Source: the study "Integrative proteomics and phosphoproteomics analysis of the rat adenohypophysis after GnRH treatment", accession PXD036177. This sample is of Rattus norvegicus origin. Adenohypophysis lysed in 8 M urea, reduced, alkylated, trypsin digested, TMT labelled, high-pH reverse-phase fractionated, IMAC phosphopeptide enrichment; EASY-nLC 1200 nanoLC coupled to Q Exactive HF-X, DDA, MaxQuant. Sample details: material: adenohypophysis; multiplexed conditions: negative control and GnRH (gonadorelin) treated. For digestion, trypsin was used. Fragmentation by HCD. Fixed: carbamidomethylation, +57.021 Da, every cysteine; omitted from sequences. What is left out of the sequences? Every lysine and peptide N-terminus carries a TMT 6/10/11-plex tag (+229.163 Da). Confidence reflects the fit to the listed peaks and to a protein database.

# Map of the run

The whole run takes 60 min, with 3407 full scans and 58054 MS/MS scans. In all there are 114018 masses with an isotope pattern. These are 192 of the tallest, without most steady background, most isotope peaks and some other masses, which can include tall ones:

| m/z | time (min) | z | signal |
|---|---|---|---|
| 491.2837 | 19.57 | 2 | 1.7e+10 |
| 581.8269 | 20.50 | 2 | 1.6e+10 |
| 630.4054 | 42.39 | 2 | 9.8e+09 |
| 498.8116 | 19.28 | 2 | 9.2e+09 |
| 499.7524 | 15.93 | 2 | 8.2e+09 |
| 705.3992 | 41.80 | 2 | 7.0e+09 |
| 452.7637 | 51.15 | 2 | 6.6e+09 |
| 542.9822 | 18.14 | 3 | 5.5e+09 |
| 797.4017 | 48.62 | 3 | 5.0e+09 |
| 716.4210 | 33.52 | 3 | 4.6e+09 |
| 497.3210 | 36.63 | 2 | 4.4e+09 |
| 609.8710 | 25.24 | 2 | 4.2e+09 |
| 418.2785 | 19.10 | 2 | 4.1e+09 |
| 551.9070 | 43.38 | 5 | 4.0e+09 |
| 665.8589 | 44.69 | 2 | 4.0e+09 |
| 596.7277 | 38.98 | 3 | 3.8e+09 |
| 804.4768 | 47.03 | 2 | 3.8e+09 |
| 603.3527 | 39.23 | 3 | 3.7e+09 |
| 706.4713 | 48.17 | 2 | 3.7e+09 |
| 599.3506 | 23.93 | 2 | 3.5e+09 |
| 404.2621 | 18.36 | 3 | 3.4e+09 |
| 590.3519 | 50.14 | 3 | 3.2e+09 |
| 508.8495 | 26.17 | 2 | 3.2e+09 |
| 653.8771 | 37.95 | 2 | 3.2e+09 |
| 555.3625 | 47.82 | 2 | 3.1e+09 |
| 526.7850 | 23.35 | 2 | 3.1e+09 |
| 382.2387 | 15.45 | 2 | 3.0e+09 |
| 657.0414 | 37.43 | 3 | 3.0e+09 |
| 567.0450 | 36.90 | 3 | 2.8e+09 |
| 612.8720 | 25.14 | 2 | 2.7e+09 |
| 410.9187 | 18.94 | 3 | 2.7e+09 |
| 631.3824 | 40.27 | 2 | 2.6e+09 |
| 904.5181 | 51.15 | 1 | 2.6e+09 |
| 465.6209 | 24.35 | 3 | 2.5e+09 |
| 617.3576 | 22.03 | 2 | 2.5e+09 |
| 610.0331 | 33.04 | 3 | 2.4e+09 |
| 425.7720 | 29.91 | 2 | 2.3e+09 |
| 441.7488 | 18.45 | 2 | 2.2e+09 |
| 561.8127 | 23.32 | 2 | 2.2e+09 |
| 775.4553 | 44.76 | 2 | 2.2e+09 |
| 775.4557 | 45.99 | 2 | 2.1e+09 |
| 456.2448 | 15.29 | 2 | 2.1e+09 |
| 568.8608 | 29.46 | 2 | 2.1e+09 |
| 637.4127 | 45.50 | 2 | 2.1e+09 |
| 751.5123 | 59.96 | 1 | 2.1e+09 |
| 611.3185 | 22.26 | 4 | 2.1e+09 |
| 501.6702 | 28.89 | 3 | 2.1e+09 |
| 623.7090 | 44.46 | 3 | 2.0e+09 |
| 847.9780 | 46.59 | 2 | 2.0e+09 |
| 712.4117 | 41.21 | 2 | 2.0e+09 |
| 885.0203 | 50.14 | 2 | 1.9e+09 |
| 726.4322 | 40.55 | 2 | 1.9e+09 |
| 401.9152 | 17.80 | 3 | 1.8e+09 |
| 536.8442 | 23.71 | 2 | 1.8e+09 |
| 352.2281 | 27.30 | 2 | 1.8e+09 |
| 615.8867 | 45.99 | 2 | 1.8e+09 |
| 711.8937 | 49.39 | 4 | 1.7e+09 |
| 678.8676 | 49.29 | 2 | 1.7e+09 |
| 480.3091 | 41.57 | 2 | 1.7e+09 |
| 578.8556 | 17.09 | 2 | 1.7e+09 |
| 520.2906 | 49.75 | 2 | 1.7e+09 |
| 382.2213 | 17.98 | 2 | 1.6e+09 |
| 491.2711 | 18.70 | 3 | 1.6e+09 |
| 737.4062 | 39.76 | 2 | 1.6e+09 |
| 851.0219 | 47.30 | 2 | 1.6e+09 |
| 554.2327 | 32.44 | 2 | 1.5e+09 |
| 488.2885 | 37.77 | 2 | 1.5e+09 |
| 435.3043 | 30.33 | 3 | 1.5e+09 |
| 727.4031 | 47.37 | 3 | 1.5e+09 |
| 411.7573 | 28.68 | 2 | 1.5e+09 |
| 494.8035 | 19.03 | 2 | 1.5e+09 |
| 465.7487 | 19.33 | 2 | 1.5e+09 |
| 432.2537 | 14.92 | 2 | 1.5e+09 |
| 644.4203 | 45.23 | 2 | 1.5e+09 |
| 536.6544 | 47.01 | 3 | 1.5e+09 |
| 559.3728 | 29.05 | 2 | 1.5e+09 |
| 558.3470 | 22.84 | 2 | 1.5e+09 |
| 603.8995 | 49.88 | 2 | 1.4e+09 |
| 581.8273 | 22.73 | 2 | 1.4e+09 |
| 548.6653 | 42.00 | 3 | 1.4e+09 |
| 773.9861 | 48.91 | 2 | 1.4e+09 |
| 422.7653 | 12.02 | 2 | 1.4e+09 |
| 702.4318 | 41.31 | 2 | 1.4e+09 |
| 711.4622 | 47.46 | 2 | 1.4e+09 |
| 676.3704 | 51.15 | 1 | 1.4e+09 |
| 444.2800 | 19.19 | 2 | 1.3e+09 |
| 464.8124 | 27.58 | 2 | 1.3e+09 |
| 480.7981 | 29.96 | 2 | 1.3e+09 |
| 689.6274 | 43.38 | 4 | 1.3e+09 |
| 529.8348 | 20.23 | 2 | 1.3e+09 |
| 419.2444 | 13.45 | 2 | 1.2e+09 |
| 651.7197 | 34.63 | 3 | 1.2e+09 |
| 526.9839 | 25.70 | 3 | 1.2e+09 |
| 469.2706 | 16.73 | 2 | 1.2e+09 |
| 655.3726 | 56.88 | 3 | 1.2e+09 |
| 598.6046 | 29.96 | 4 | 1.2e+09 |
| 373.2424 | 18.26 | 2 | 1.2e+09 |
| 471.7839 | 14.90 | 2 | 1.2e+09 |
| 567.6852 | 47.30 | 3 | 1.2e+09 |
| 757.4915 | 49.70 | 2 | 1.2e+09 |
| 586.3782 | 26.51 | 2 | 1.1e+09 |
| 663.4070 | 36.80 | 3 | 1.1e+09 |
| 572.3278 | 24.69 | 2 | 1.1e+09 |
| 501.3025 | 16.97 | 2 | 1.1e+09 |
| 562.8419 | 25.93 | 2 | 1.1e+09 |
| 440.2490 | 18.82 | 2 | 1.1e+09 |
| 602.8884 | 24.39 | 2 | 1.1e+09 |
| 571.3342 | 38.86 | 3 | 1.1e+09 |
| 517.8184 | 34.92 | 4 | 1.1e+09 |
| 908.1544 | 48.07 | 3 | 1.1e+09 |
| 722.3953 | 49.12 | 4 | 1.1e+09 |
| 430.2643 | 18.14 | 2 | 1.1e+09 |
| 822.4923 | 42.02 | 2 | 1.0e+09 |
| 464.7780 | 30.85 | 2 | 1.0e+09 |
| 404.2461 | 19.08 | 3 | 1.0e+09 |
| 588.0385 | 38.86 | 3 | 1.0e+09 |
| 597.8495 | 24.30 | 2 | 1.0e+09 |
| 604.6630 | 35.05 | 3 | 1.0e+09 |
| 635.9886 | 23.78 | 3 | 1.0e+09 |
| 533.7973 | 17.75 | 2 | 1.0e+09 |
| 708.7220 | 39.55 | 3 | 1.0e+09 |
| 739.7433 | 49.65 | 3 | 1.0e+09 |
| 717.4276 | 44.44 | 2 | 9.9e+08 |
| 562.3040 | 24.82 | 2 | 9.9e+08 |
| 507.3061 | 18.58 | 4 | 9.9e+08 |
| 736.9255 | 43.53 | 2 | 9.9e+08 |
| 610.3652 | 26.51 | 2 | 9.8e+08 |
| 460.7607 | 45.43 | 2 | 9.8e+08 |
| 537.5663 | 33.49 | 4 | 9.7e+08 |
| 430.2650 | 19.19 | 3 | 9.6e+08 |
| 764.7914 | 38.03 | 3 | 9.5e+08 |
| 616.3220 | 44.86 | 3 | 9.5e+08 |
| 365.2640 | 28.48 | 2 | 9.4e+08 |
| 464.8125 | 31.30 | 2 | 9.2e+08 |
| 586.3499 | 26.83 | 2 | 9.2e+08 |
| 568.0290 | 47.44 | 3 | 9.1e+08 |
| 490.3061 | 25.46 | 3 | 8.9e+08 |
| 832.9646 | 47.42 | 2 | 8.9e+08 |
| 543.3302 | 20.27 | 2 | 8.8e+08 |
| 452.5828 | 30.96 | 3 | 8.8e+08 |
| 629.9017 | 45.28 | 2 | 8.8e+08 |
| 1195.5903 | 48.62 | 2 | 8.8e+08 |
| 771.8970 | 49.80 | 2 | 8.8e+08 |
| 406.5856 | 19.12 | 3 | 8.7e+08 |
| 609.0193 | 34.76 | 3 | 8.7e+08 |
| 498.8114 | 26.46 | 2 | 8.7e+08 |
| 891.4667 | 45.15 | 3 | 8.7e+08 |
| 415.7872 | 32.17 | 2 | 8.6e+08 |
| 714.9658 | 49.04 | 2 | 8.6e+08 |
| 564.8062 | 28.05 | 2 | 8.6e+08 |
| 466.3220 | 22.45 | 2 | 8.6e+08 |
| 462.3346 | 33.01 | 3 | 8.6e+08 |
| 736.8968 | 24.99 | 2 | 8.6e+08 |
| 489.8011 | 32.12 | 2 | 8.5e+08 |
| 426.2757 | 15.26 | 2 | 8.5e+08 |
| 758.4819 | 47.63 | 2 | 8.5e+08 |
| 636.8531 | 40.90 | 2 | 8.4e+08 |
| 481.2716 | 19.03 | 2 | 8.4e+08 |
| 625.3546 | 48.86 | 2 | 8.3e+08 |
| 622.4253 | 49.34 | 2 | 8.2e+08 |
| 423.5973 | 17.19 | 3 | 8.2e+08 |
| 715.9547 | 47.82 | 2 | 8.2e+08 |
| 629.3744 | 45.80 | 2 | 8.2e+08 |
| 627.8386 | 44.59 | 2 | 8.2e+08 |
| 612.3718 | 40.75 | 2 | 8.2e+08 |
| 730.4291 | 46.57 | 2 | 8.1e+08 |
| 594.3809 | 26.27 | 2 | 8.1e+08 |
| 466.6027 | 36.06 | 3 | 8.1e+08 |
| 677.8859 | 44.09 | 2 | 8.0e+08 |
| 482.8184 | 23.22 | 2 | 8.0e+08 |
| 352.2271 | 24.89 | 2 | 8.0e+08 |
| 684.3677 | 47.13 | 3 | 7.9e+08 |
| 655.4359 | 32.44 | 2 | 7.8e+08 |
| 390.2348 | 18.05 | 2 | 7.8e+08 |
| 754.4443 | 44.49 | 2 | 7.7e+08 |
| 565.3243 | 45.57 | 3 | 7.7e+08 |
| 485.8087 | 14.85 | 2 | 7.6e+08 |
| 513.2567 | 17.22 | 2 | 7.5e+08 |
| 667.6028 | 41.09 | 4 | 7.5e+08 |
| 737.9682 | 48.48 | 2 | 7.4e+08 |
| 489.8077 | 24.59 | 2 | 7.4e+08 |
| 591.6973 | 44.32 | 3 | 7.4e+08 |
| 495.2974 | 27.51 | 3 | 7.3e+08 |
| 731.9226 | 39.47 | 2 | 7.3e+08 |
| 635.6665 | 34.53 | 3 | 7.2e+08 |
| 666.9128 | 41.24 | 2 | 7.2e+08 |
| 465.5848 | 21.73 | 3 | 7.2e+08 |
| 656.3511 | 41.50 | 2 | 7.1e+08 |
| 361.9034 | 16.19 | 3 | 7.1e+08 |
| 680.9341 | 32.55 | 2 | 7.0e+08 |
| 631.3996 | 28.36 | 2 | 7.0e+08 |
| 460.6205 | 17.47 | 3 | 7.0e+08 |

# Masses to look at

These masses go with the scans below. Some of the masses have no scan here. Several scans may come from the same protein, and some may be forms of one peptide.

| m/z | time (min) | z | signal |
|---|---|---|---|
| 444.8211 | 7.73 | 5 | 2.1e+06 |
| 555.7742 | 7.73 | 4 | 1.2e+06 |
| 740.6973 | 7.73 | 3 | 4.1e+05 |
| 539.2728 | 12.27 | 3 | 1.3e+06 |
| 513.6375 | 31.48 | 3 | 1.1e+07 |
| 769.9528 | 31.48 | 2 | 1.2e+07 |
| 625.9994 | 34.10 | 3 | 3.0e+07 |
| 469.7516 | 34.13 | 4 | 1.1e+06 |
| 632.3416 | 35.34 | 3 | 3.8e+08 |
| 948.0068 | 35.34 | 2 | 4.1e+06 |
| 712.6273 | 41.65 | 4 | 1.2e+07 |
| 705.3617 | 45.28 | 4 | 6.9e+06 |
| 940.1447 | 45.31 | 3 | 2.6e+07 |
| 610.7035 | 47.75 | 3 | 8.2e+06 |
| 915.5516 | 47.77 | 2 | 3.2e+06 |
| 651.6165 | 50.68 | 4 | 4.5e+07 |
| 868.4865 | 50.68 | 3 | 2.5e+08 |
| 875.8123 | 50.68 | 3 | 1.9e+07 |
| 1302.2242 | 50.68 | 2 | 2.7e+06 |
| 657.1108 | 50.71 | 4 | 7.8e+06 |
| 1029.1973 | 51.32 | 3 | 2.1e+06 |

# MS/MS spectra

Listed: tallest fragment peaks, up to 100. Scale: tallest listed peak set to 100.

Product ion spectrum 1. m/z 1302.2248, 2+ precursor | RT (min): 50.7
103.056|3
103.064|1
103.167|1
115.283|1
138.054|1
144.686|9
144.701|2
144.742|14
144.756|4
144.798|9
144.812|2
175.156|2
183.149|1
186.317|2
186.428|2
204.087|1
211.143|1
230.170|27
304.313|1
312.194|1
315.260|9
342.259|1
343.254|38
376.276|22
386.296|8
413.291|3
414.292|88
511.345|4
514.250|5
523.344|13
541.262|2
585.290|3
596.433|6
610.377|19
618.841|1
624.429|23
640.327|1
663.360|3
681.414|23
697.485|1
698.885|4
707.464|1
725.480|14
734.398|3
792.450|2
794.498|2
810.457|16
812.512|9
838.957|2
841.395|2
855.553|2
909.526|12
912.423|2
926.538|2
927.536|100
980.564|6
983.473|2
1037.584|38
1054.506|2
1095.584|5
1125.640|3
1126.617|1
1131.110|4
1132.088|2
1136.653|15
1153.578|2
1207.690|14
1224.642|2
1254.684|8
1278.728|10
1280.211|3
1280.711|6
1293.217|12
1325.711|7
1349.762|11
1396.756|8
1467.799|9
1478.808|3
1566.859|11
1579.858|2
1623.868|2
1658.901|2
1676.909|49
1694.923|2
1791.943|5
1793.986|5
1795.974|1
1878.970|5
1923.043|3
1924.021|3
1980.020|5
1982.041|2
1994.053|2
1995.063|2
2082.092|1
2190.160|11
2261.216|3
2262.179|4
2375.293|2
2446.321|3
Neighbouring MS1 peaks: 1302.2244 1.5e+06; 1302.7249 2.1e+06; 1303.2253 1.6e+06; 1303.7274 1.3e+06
Matches: {"LAPITSDPTEAAAVGAVEASFK": "high"}
Labelled peaks:
- 183.15: internal PI-CO
- 211.14: internal PI
- 230.17: cleaved tag
- 312.19: internal PIT
- 315.26: a1+
- 343.25: b1+
- 376.28: y1+
- 386.30: a2+
- 414.29: b2+
- 511.35: b3+
- 514.25: internal PITSD
- 523.34: y2+
- 541.26: internal PTEAAA
- 596.43: a4+
- 610.38: y3+
- 624.43: b4+
- 681.41: y4+
- 697.49: a5+
- 707.46: b5-H2O+
- 725.48: b5+
- 792.45: y5-H2O+
- 794.50: b6-H2O+
- 810.46: y5+
- 812.51: b6+
- 838.96: y15++
- 909.53: y6+
- 927.54: b7+
- 980.56: y7+
- 1037.58: y8+
- 1095.58: y20++
- 1125.64: b9+
- 1131.11: y21++
- 1136.65: y9+
- 1207.69: y10+
- 1254.68: b10+
- 1278.73: y11+
- 1293.22: precursor-H2O++
- 1325.71: b11+
- 1349.76: y12+
- 1396.76: b12+
- 1467.80: b13+
- 1478.81: y13+
- 1566.86: b14+
- 1579.86: y14+
- 1623.87: b15+
- 1658.90: y15-H2O+
- 1676.91: y15+
- 1694.92: b16+
- 1791.94: y16+
- 1793.99: b17+
- 1878.97: y17+
- 1923.04: b18+
- 1980.02: y18+
- 1994.05: b19+
- 1995.06: b19+ 13C
- 2190.16: y20+

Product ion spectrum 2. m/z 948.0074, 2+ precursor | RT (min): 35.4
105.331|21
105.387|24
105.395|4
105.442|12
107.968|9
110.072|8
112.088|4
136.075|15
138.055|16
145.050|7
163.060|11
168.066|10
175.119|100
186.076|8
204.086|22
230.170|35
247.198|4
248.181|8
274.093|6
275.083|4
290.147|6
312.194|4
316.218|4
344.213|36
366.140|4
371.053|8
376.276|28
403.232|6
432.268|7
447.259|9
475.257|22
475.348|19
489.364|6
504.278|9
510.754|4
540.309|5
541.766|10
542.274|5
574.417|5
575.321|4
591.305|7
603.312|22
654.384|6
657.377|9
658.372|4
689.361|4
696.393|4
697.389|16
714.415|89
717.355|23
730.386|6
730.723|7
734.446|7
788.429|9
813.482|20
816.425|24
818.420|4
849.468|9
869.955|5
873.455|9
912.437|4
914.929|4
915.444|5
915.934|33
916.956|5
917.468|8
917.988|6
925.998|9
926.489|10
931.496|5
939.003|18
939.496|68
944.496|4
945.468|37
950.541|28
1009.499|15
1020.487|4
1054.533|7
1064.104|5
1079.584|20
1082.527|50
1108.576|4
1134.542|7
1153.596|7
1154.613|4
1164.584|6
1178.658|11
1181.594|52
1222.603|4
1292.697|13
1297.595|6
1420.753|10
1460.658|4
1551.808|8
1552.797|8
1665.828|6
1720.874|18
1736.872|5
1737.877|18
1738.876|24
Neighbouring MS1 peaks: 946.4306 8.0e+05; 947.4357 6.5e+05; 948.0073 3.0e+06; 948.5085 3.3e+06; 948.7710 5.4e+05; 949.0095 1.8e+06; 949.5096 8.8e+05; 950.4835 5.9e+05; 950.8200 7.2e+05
Matches: {"NMQNVEHVPLTLDR": "high"}
Labelled peaks:
- 110.07: Imm-H
- 112.09: Imm-R-NH3
- 175.12: y1+
- 230.17: cleaved tag
- 290.15: y2+
- 312.19: internal PLT
- 316.22: a1+
- 344.21: b1+
- 403.23: y3+
- 447.26: a2+
- 475.26: b2+
- 504.28: y4+
- 541.77: b7++
- 575.32: a3+
- 591.31: b8++
- 603.31: b3+
- 689.36: a4+
- 697.39: y6-NH3+
- 714.42: y6+
- 717.36: b4+
- 788.43: a5+
- 813.48: y7+
- 816.43: b5+
- 917.47: a6+
- 939.00: precursor-H2O++
- 939.50: precursor-NH3++
- 945.47: b6+
- 950.54: y8+
- 1054.53: a7+
- 1079.58: y9+
- 1082.53: b7+
- 1153.60: a8+
- 1178.66: y10+
- 1181.59: b8+
- 1292.70: y11+
- 1420.75: y12+
- 1551.81: y13+

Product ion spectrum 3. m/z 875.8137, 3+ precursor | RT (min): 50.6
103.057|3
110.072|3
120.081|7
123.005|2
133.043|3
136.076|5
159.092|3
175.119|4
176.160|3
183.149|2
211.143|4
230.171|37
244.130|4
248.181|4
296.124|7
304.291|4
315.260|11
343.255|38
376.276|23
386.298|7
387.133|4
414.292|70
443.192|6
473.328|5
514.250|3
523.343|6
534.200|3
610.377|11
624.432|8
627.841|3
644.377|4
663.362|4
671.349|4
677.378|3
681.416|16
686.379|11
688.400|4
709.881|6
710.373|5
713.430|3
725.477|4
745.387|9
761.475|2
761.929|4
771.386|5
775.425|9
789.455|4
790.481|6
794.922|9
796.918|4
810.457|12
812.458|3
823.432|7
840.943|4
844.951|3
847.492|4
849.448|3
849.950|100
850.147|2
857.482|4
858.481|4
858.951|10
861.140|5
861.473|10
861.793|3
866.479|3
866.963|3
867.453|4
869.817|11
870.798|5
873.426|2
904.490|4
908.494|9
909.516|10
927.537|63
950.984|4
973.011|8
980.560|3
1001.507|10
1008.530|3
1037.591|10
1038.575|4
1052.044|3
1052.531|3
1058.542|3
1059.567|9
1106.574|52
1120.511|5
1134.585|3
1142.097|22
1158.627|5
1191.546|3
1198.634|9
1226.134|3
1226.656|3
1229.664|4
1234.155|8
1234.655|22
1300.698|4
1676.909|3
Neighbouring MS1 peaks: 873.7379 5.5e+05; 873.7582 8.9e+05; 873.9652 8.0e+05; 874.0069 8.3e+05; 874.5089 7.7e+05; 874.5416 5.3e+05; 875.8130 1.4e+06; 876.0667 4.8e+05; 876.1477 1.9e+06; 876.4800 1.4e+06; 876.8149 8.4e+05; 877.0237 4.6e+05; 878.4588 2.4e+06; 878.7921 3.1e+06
Matches: not identified

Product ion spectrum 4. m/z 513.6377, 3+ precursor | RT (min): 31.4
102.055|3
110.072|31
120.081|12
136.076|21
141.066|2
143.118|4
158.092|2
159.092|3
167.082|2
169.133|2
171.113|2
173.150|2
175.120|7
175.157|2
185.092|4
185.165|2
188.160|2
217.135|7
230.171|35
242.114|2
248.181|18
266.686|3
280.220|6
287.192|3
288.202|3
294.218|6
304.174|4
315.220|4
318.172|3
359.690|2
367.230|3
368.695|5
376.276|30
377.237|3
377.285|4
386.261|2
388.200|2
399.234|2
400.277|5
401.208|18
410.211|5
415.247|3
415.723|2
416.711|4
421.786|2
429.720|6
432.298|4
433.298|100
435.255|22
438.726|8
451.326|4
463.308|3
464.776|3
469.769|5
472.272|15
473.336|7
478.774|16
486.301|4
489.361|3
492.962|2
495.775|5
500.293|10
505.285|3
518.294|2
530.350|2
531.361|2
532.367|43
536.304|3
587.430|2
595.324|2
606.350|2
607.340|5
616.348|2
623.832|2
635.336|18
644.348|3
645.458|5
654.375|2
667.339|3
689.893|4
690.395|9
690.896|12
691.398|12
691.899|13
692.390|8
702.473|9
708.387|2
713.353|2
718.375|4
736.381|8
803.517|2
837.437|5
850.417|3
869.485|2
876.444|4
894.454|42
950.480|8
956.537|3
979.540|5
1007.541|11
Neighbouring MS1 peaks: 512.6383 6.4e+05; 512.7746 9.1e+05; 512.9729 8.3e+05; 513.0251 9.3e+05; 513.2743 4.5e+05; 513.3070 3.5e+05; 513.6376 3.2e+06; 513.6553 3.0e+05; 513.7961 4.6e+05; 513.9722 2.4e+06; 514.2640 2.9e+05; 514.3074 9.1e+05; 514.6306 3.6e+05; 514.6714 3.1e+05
Matches: {"GQGYTTGLVGK": "high"}
Labelled peaks:
- 136.08: Imm-Y
- 143.12: internal GL-CO
- 171.11: internal GL
- 230.17: cleaved tag
- 266.69: y3++
- 287.19: b1+
- 376.28: y1+
- 415.25: b2+
- 433.30: y2+
- 472.27: b3+
- 532.37: y3+
- 607.34: a4+
- 635.34: b4+
- 702.47: y5+
- 708.39: a5+
- 718.38: b5-H2O+
- 736.38: b5+
- 803.52: y6+
- 837.44: b6+
- 876.44: b7-H2O+
- 894.45: b7+
- 979.54: a8+
- 1007.54: b8+

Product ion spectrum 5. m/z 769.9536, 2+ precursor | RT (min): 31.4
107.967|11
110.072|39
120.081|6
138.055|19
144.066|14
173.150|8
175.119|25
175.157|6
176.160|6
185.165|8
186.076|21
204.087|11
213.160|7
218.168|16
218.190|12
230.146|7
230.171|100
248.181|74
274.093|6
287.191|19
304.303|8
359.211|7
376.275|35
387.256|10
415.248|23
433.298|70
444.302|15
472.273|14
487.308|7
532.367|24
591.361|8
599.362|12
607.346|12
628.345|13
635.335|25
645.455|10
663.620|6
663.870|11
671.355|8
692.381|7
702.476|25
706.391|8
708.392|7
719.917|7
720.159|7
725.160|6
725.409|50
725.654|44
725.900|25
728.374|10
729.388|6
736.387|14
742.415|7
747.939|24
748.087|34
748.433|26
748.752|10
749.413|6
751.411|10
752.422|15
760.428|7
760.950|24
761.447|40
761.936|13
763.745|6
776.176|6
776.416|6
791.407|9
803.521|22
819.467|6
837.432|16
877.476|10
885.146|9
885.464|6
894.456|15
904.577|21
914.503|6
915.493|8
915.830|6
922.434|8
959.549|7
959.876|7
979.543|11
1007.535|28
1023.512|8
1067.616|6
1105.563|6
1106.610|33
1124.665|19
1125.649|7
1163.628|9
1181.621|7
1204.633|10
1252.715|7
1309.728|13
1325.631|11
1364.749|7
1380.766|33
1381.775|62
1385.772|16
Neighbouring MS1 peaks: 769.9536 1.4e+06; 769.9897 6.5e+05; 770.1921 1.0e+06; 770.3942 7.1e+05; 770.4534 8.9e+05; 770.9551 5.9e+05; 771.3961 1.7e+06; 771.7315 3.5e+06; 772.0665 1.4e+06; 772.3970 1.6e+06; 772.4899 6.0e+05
The same neutral mass as scan 4, in a different charge state and at about the same time. Shared peaks include that scan's b6+, b7+, b8+, y1+, y2+, y3+, y5+ and y6+.
Matches: {"GQGYTTGLVGK": "high"}
Labelled peaks:
- 230.17: cleaved tag
- 287.19: b1+
- 376.28: y1+
- 387.26: a2+
- 415.25: b2+
- 433.30: y2+
- 472.27: b3+
- 532.37: y3+
- 607.35: a4+
- 635.34: b4+
- 645.46: y4+
- 702.48: y5+
- 708.39: a5+
- 736.39: b5+
- 760.95: precursor-H2O++
- 761.45: precursor-NH3++
- 803.52: y6+
- 837.43: b6+
- 894.46: b7+
- 904.58: y7+
- 979.54: a8+
- 1007.54: b8+
- 1067.62: y8+
- 1106.61: b9+
- 1124.67: y9+
- 1163.63: b10+
- 1252.72: y10+

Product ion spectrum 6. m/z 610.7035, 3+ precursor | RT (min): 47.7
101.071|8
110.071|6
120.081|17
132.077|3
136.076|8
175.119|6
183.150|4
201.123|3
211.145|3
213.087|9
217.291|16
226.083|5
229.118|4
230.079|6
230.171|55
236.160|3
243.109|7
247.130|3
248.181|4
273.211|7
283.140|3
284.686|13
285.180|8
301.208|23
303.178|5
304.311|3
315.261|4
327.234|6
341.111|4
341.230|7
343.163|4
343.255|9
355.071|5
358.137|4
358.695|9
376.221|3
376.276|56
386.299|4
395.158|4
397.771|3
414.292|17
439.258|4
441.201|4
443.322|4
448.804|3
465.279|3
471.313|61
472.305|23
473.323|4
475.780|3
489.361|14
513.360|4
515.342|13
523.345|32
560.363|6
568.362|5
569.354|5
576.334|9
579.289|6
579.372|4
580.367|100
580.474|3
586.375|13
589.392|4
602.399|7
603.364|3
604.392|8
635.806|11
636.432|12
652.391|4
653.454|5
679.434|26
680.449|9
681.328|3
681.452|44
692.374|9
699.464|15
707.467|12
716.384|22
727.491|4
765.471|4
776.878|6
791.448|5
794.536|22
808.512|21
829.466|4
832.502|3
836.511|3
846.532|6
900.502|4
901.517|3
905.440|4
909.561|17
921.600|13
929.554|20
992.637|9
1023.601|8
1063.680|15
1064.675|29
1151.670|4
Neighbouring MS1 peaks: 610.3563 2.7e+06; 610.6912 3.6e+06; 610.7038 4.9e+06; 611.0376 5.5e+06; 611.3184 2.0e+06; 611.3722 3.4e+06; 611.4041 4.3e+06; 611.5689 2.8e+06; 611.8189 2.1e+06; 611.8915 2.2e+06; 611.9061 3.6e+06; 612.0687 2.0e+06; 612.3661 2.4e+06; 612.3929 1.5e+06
Matches: {"LQPLLDNQVGFK": "high"}
Labelled peaks:
- 101.07: Imm-Q
- 120.08: Imm-F
- 230.17: cleaved tag
- 315.26: a1+
- 343.16: internal LDN
- 343.26: b1+
- 358.14: internal DNQ
- 376.28: y1+
- 439.26: internal PLLD
- 443.32: a2+
- 471.31: b2+
- 523.35: y2+
- 568.36: b3+
- 580.37: y3+
- 653.45: a4+
- 679.43: y4+
- 681.45: b4+
- 794.54: b5+
- 909.56: b6+
- 1023.60: b7+
- 1151.67: b8+

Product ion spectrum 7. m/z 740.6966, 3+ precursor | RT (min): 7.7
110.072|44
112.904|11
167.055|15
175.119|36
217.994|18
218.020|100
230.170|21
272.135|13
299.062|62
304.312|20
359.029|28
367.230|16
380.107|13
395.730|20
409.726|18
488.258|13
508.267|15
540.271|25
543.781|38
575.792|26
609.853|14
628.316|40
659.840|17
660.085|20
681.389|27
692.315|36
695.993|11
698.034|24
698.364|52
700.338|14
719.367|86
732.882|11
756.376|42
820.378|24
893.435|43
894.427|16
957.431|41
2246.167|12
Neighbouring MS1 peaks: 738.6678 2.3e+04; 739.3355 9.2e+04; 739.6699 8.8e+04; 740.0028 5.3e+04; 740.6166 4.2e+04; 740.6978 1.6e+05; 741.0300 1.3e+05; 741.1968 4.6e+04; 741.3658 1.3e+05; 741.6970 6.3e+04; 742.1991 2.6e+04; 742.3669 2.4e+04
Matches: {"HLNSHM[+15.9949]NALHQGM[+15.9949]QANR": "high"}
Labelled peaks:
- 110.07: Imm-H
- 175.12: y1+
- 230.17: cleaved tag
- 272.14: y2-NH3+
- 367.23: b1+
- 409.73: b5++
- 488.26: y4+
- 540.27: b7++
- 575.79: b8++
- 628.32: y6-CH4SO+
- 681.39: b4+
- 692.32: y6+
- 719.37: precursor-CH4SO+++
- 756.38: b11-NH3++
- 820.38: y7+
- 893.44: y8-CH4SO+
- 957.43: y8+

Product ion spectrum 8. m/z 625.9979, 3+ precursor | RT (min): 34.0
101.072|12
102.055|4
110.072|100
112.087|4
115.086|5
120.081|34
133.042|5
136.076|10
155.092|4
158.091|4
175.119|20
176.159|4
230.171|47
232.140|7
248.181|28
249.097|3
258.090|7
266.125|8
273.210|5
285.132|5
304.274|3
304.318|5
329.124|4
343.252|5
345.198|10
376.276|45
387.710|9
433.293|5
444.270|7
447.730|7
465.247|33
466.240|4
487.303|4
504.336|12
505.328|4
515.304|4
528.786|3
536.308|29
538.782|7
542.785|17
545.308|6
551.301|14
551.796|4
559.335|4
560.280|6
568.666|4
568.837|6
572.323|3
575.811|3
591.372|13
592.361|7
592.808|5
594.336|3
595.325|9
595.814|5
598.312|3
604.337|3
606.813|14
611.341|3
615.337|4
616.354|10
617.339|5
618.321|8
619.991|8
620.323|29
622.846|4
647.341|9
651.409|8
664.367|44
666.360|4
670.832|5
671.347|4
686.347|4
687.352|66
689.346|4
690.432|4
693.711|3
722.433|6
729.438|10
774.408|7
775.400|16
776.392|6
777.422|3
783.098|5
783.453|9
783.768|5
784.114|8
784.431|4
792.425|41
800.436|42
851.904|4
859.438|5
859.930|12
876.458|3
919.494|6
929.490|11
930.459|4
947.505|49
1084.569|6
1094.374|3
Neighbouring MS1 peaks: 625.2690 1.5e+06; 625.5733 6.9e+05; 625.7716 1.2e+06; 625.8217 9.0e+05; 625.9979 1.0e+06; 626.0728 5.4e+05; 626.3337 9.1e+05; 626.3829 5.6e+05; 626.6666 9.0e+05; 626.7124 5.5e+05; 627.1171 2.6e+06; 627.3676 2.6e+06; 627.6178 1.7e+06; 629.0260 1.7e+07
Matches: {"DVAGDIFHQQCK": "high"}
Labelled peaks:
- 101.07: Imm-Q
- 110.07: Imm-H
- 120.08: Imm-F
- 133.04: Imm-C(cam)
- 230.17: cleaved tag
- 266.13: internal HQ
- 345.20: b1+
- 376.28: y1+
- 444.27: b2+
- 465.25: y5++
- 515.30: b3+
- 536.31: y2+
- 538.78: y6++
- 542.79: b8++
- 572.32: b4+
- 595.33: y7++
- 606.81: b9++
- 619.99: precursor-H2O+++
- 620.32: precursor-NH3+++
- 647.34: y3-NH3+
- 664.37: y3+
- 687.35: b5+
- 775.40: y4-NH3+
- 792.43: y4+
- 800.44: b6+
- 929.49: y5+
- 947.51: b7+
- 1084.57: b8+

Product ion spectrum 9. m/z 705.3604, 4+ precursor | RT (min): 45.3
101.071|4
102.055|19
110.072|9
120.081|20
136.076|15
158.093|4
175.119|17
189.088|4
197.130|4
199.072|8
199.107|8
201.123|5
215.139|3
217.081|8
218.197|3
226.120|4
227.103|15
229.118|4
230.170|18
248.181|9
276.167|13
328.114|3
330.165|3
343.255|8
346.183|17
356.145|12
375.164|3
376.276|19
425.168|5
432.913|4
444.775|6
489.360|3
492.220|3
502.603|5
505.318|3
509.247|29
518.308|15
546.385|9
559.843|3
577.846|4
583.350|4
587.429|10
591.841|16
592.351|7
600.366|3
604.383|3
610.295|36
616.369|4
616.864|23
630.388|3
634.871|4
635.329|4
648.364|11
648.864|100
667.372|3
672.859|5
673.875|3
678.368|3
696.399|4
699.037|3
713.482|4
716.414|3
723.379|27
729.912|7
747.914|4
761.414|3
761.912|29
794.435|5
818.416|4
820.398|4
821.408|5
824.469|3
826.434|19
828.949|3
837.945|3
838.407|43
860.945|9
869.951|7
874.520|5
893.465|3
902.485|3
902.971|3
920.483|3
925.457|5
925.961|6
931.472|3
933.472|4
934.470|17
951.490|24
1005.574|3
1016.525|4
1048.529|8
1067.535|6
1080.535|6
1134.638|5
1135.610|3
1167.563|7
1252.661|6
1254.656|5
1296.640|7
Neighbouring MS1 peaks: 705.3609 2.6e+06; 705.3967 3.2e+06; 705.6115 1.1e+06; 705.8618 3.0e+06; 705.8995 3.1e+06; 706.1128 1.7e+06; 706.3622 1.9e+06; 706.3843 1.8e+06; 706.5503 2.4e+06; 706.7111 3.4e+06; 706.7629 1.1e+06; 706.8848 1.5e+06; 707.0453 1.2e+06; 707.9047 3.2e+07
Matches: {"KPGM[+15.9949]FFNPEESELDLTYGNR": "high"}
Labelled peaks:
- 102.06: Imm-E
- 120.08: Imm-F
- 136.08: Imm-Y
- 158.09: y1-NH3+
- 175.12: y1+
- 189.09: internal ES-CO
- 197.13: internal LT-H2O
- 199.07: internal ES-H2O
- 199.11: internal PE-CO
- 201.12: internal LD-CO
- 215.14: internal LT
- 217.08: internal ES
- 227.10: internal PE
- 229.12: internal LD
- 230.17: cleaved tag
- 330.17: internal SEL
- 346.18: y3+
- 356.15: internal PEE
- 444.78: b4++
- 492.22: y4-NH3+
- 509.25: y4+
- 518.31: b5++
- 587.43: b1+
- 591.84: b6++
- 610.30: y5+
- 648.86: b7++
- 723.38: y6+
- 761.91: b9++
- 820.40: y7-H2O+
- 826.43: b10++
- 838.41: y7+
- 860.95: b11-H2O++
- 869.95: b11++
- 925.46: b12-H2O++
- 925.96: b12-NH3++
- 933.47: y8-H2O+
- 934.47: b12++
- 951.49: y8+
- 1048.53: b14++
- 1080.54: y9+
- 1167.56: y10+

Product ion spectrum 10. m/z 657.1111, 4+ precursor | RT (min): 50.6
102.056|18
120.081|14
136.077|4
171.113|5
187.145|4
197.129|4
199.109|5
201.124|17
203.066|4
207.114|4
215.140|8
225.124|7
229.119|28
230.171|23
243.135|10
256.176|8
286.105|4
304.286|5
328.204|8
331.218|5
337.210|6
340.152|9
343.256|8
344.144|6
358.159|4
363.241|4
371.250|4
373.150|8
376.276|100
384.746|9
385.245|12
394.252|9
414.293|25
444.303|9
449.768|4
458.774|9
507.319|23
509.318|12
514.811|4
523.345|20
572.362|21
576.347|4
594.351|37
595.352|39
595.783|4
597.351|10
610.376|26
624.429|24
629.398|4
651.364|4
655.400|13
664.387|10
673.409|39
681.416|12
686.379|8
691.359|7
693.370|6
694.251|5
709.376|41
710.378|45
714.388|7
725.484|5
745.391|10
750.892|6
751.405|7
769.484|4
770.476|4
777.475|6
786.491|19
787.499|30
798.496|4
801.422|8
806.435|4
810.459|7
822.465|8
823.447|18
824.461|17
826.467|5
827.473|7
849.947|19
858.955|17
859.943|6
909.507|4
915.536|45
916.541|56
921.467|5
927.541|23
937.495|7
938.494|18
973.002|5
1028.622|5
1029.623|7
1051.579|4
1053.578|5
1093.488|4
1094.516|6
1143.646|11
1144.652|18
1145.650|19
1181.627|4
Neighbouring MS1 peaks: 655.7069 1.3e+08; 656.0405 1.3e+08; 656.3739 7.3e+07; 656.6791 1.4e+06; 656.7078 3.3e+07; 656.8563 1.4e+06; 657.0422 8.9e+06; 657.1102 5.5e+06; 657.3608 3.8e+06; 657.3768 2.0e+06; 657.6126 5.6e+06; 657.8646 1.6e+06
Against scan 1, the neutral mass is about 21.98 Da heavier. The peaks in common include scan 1's b4+, b5+, b7+, y1+, y2+, y3+, y4+ and y5+. Moved by the same mass, divided by the ion's charge: that scan's y15++ to 849.95.
Matches: {"LAPITSDPTEAAAVGAVEASFK and a sodium ion in place of a proton (+21.982 Da), position not fixed by the fragments": "fairly high"}
Labelled peaks:
- 102.06: Imm-E
- 120.08: Imm-F
- 230.17: cleaved tag
- 343.26: b1+
- 376.28: y1+
- 414.29: b2+
- 523.35: y2+
- 595.35: y10-H2O++
- 610.38: y3+
- 624.43: b4+
- 664.39: y4-NH3+
- 681.42: y4+
- 725.48: b5+
- 750.89: y13++
- 801.42: y14++
- 810.46: y5+
- 849.95: y15++
- 927.54: b7+

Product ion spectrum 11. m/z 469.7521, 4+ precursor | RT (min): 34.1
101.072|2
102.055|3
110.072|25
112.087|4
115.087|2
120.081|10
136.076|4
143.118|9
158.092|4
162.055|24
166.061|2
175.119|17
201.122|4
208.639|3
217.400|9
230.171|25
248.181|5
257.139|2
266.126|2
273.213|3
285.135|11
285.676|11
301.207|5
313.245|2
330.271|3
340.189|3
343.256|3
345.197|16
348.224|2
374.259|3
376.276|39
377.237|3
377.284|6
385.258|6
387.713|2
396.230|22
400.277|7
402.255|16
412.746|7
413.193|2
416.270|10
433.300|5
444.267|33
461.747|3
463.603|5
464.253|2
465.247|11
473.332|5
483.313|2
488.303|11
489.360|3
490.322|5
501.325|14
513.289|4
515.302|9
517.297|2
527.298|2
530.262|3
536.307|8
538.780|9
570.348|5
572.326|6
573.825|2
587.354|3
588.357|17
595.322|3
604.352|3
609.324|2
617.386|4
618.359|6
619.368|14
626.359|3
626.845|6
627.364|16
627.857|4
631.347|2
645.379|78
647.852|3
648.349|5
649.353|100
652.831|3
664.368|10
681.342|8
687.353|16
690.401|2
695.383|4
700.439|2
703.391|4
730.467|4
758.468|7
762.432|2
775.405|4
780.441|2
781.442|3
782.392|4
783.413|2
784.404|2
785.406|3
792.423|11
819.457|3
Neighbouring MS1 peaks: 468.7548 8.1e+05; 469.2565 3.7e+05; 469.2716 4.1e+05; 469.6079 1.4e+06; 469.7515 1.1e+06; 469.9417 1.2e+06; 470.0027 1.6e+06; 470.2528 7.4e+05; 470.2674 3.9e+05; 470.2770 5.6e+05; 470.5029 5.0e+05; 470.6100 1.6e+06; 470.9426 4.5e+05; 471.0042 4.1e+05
The same neutral mass as scan 8, at another charge and at about the same time. The peaks in common include scan 8's b5+, y1+, y2+, y3+, y4+, y5++, y6++ and y7++.
Matches: {"DVAGDIFHQQCK": "high"}
Labelled peaks:
- 101.07: Imm-Q
- 110.07: Imm-H
- 120.08: Imm-F
- 230.17: cleaved tag
- 345.20: b1+
- 376.28: y1+
- 413.19: internal FHQ
- 416.27: a2+
- 444.27: b2+
- 465.25: y5++
- 515.30: b3+
- 530.26: y6-NH3++
- 536.31: y2+
- 538.78: y6++
- 572.33: b4+
- 595.32: y7++
- 652.83: y8++
- 664.37: y3+
- 681.34: y9++
- 687.35: b5+
- 775.41: y4-NH3+
- 792.42: y4+

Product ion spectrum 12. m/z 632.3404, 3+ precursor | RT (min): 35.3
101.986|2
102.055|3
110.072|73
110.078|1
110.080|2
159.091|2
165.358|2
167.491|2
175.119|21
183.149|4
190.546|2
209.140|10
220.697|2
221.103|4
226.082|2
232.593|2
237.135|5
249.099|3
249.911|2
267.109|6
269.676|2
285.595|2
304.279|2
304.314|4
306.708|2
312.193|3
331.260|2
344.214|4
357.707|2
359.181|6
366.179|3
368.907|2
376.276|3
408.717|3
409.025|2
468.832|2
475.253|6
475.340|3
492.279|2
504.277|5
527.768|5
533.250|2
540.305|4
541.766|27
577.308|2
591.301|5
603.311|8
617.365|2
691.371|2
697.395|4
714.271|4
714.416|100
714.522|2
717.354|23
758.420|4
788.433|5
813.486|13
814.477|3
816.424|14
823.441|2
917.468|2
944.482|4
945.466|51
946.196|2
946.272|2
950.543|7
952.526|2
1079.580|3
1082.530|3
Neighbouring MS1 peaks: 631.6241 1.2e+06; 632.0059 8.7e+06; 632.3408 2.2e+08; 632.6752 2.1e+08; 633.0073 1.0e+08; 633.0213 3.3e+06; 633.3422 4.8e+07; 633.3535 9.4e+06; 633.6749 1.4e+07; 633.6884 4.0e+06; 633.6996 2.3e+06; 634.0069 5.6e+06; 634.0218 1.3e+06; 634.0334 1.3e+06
Same neutral mass as scan 2, in a different charge state and at about the same time. Recurring here: scan 2's b7++, b8++, y1+, y4+, y6+, y7+, y8+ and y9+.
Matches: {"NMQNVEHVPLTLDR": "high"}
Labelled peaks:
- 102.06: Imm-E
- 110.07: Imm-H
- 175.12: y1+
- 209.14: internal HV-CO
- 237.14: internal HV
- 249.10: internal EH-H2O
- 267.11: internal EH
- 312.19: internal PLT
- 344.21: b1+
- 357.71: y6++
- 366.18: internal VEH
- 475.25: b2+
- 504.28: y4+
- 533.25: b7-NH3++
- 540.31: y9++
- 541.77: b7++
- 591.30: b8++
- 603.31: b3+
- 617.37: y5+
- 697.40: y6-NH3+
- 714.42: y6+
- 717.35: b4+
- 788.43: a5+
- 813.49: y7+
- 816.42: b5+
- 917.47: a6+
- 945.47: b6+
- 950.54: y8+
- 1079.58: y9+
- 1082.53: b7+

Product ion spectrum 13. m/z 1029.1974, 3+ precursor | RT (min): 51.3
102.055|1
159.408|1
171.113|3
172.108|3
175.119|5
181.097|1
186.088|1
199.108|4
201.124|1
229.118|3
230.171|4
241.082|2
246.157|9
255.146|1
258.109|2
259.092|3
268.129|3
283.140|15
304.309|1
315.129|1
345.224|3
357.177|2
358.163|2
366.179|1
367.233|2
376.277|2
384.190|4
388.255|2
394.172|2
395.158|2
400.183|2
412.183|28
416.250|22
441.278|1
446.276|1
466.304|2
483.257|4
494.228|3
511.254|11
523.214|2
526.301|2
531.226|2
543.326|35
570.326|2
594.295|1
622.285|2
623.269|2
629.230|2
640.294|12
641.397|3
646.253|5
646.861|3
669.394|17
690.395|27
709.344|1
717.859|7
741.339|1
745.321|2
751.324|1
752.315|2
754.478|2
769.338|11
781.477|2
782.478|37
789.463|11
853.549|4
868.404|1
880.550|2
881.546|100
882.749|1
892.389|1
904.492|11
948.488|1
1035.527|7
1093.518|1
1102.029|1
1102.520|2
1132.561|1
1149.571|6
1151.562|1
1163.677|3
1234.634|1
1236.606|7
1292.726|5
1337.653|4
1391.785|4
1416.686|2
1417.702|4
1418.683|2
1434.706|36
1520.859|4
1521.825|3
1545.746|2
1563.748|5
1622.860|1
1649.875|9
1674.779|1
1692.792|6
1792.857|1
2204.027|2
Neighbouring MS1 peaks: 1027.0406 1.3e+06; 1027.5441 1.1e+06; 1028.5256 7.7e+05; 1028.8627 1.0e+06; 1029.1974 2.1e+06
Matches: {"WPGVIVPGQEVEEPTSNMDVFPTVAR as its M+2 isotope": "high"}
Labelled peaks:
- 102.06: Imm-E
- 171.11: internal VA
- 175.12: y1+
- 181.10: internal PT-H2O
- 186.09: internal GQ
- 199.11: internal PT
- 201.12: internal TV
- 229.12: internal EV
- 230.17: cleaved tag
- 241.08: internal EE-H2O
- 246.16: y2+
- 258.11: internal QE
- 259.09: internal EE
- 283.14: internal PGQ
- 315.13: internal GQE
- 345.22: y3+
- 357.18: internal QEV
- 358.16: internal EVE
- 367.23: internal PGVI
- 388.26: a1+
- 400.18: internal PTSN
- 412.18: internal PGQE
- 416.25: b1+
- 446.28: y4+
- 466.30: internal PGVIV
- 511.25: internal PGQEV
- 526.30: y5-NH3+
- 531.23: internal PTSNM
- 543.33: y5+
- 570.33: b3+
- 640.29: internal PGQEVE
- 641.40: a4+
- 646.25: internal PTSNMD
- 669.39: b4+
- 690.40: y6+
- 709.34: y13-NH3++
- 717.86: y13++
- 754.48: a5+
- 782.48: b5+
- 789.46: y7+
- 853.55: a6+
- 881.55: b6+
- 904.49: y8+
- 1035.53: y9+
- 1093.52: y20-NH3++
- 1102.03: y20++
- 1149.57: y10+
- 1151.56: y21++
- 1163.68: b9+
- 1236.61: y11+
- 1292.73: b10+
- 1337.65: y12+
- 1391.79: b11+
- 1416.69: y13-H2O+
- 1434.71: y13+
- 1545.75: y14-H2O+
- 1563.75: y14+
- 1649.88: b13+
- 1674.78: y15-H2O+
- 1692.79: y15+

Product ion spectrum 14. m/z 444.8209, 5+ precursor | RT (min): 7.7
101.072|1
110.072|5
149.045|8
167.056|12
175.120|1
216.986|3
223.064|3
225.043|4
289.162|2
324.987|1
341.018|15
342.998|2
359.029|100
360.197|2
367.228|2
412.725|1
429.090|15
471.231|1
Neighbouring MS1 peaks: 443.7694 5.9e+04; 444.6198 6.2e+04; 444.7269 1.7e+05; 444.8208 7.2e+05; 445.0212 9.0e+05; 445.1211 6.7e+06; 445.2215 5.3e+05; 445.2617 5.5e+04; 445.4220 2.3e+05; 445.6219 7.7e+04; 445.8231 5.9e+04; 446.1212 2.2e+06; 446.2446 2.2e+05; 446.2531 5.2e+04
Matches: {"HLNSHM[+15.9949]NALHQGM[+15.9949]QANR": "fairly high"}
Labelled peaks:
- 101.07: Imm-Q
- 110.07: Imm-H
- 175.12: y1+
- 289.16: y2+
- 360.20: y3+
- 367.23: b1+
- 471.23: y4-NH3+

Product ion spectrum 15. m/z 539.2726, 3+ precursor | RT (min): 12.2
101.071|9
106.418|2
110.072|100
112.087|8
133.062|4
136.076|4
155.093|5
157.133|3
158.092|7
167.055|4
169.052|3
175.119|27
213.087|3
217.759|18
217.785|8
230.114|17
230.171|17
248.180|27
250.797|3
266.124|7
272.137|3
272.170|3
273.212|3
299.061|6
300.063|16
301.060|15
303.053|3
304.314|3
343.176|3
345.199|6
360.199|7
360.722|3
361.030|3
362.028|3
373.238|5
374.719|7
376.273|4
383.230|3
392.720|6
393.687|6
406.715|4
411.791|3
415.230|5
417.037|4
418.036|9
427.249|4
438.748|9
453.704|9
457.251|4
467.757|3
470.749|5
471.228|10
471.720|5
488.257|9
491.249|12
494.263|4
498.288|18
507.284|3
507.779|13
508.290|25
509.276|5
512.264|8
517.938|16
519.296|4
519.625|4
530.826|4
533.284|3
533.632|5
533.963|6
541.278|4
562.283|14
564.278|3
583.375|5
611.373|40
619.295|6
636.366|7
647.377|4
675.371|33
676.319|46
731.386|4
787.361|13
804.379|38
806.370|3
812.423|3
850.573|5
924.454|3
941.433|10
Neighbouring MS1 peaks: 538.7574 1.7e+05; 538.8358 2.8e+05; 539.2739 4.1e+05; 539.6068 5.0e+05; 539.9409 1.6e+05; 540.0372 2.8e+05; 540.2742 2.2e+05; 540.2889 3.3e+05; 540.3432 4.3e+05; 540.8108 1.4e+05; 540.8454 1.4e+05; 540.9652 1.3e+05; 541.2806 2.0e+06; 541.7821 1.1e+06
Matches: {"M[+15.9949]NALHQGMQANR": "high"}
Labelled peaks:
- 101.07: Imm-Q
- 110.07: Imm-H
- 112.09: Imm-R-NH3
- 158.09: y1-NH3+
- 175.12: y1+
- 230.17: cleaved tag
- 266.12: internal HQ
- 272.14: y2-NH3+
- 343.18: y3-NH3+
- 360.20: y3+
- 406.72: b5++
- 427.25: b2-CH4SO+
- 470.75: b6++
- 471.23: y8++
- 488.26: y4+
- 491.25: b2+
- 498.29: b3-CH4SO+
- 517.94: precursor-CH4SO+++
- 562.28: b3+
- 611.37: b4-CH4SO+
- 619.30: y5+
- 647.38: a4+
- 675.37: b4+
- 676.32: y6+
- 787.36: y7-NH3+
- 804.38: y7+
- 812.42: b5+
- 941.43: y8+

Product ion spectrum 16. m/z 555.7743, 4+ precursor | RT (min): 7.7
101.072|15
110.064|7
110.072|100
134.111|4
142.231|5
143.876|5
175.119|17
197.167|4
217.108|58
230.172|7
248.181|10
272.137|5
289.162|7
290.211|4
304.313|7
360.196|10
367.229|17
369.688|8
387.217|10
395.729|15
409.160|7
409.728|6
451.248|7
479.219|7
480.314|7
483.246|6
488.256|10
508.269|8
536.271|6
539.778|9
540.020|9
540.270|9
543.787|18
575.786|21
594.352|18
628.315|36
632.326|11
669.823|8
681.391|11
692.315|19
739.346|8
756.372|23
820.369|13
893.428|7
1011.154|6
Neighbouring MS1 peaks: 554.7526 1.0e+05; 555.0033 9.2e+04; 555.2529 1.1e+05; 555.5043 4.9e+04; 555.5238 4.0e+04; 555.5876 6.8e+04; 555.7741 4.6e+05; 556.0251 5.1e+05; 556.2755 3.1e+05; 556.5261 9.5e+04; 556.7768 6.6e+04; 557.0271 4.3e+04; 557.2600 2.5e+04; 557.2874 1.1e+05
The same neutral mass as scan 14, in a different charge state and at about the same time. The peaks in common include that scan's b1+, y1+, y2+ and y3+.
Matches: {"HLNSHM[+15.9949]NALHQGM[+15.9949]QANR": "high"}
Labelled peaks:
- 101.07: Imm-Q
- 110.07: Imm-H
- 175.12: y1+
- 230.17: cleaved tag
- 272.14: y2-NH3+
- 289.16: y2+
- 360.20: y3+
- 367.23: b1+
- 409.73: b5++
- 479.22: y8++
- 480.31: b2+
- 483.25: b6++
- 488.26: y4+
- 540.27: b7++
- 575.79: b8++
- 594.35: b3+
- 628.32: y6-CH4SO+
- 632.33: b9++
- 681.39: b4+
- 692.32: y6+
- 756.37: b11-NH3++
- 820.37: y7+
- 893.43: y8-CH4SO+

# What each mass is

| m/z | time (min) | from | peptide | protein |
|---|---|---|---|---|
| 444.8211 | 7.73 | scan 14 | HLNSHM[+15.9949]NALHQGM[+15.9949]QANR | G6pdx |
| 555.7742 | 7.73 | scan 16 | HLNSHM[+15.9949]NALHQGM[+15.9949]QANR | G6pdx |
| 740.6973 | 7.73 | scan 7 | HLNSHM[+15.9949]NALHQGM[+15.9949]QANR | G6pdx |
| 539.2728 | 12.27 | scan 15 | M[+15.9949]NALHQGMQANR | G6pdx |
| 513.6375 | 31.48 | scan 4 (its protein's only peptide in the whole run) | GQGYTTGLVGK | Sts (rests on one peptide) |
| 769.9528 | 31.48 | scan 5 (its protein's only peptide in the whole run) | GQGYTTGLVGK | Sts (rests on one peptide) |
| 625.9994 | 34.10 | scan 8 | DVAGDIFHQQCK | G6pdx |
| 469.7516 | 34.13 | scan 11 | DVAGDIFHQQCK | G6pdx |
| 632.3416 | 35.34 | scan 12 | NMQNVEHVPLTLDR | Psmb1 |
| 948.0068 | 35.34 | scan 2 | NMQNVEHVPLTLDR | Psmb1 |
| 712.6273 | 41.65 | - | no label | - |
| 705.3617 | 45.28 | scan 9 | KPGM[+15.9949]FFNPEESELDLTYGNR | G6pdx |
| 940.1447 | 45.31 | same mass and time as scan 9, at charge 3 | KPGM[+15.9949]FFNPEESELDLTYGNR | G6pdx |
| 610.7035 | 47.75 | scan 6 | LQPLLDNQVGFK | Psmb1 |
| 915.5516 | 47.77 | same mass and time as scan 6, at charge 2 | LQPLLDNQVGFK | Psmb1 |
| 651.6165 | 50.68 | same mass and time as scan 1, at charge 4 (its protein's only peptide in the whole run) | LAPITSDPTEAAAVGAVEASFK | Pyruvate kinase (A0ABK0LH17) (rests on one peptide) |
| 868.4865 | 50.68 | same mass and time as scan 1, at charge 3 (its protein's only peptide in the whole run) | LAPITSDPTEAAAVGAVEASFK | Pyruvate kinase (A0ABK0LH17) (rests on one peptide) |
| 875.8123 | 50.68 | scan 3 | no label | - |
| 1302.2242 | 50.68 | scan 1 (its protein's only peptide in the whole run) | LAPITSDPTEAAAVGAVEASFK | Pyruvate kinase (A0ABK0LH17) (rests on one peptide) |
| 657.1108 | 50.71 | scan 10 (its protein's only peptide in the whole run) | LAPITSDPTEAAAVGAVEASFK, carrying a sodium ion in place of a proton (+21.982 Da) at an undetermined site | Pyruvate kinase (A0ABK0LH17) (rests on one peptide) |
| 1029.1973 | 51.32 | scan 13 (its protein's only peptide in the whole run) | WPGVIVPGQEVEEPTSNMDVFPTVAR as its M+2 isotope | Sts (rests on one peptide) |

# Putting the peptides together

- Scans 2, 6 and 12: 2 peptides of Proteasome subunit beta type-1 (Psmb1, P18421). These scans cover residues 172-197 of its 240 residues.
- Scans 4, 5 and 13: 2 peptides of Steryl-sulfatase (Sts, P15589). These scans cover residues 123-133 and 383-408 of its 577 residues.
- Scans 7, 8, 9, 11, 14, 15 and 16: 4 peptides of Glucose-6-phosphate 1-dehydrogenase (G6pdx, P05370). These scans cover residues 120-136, 375-386 and 408-427 of its 515 residues.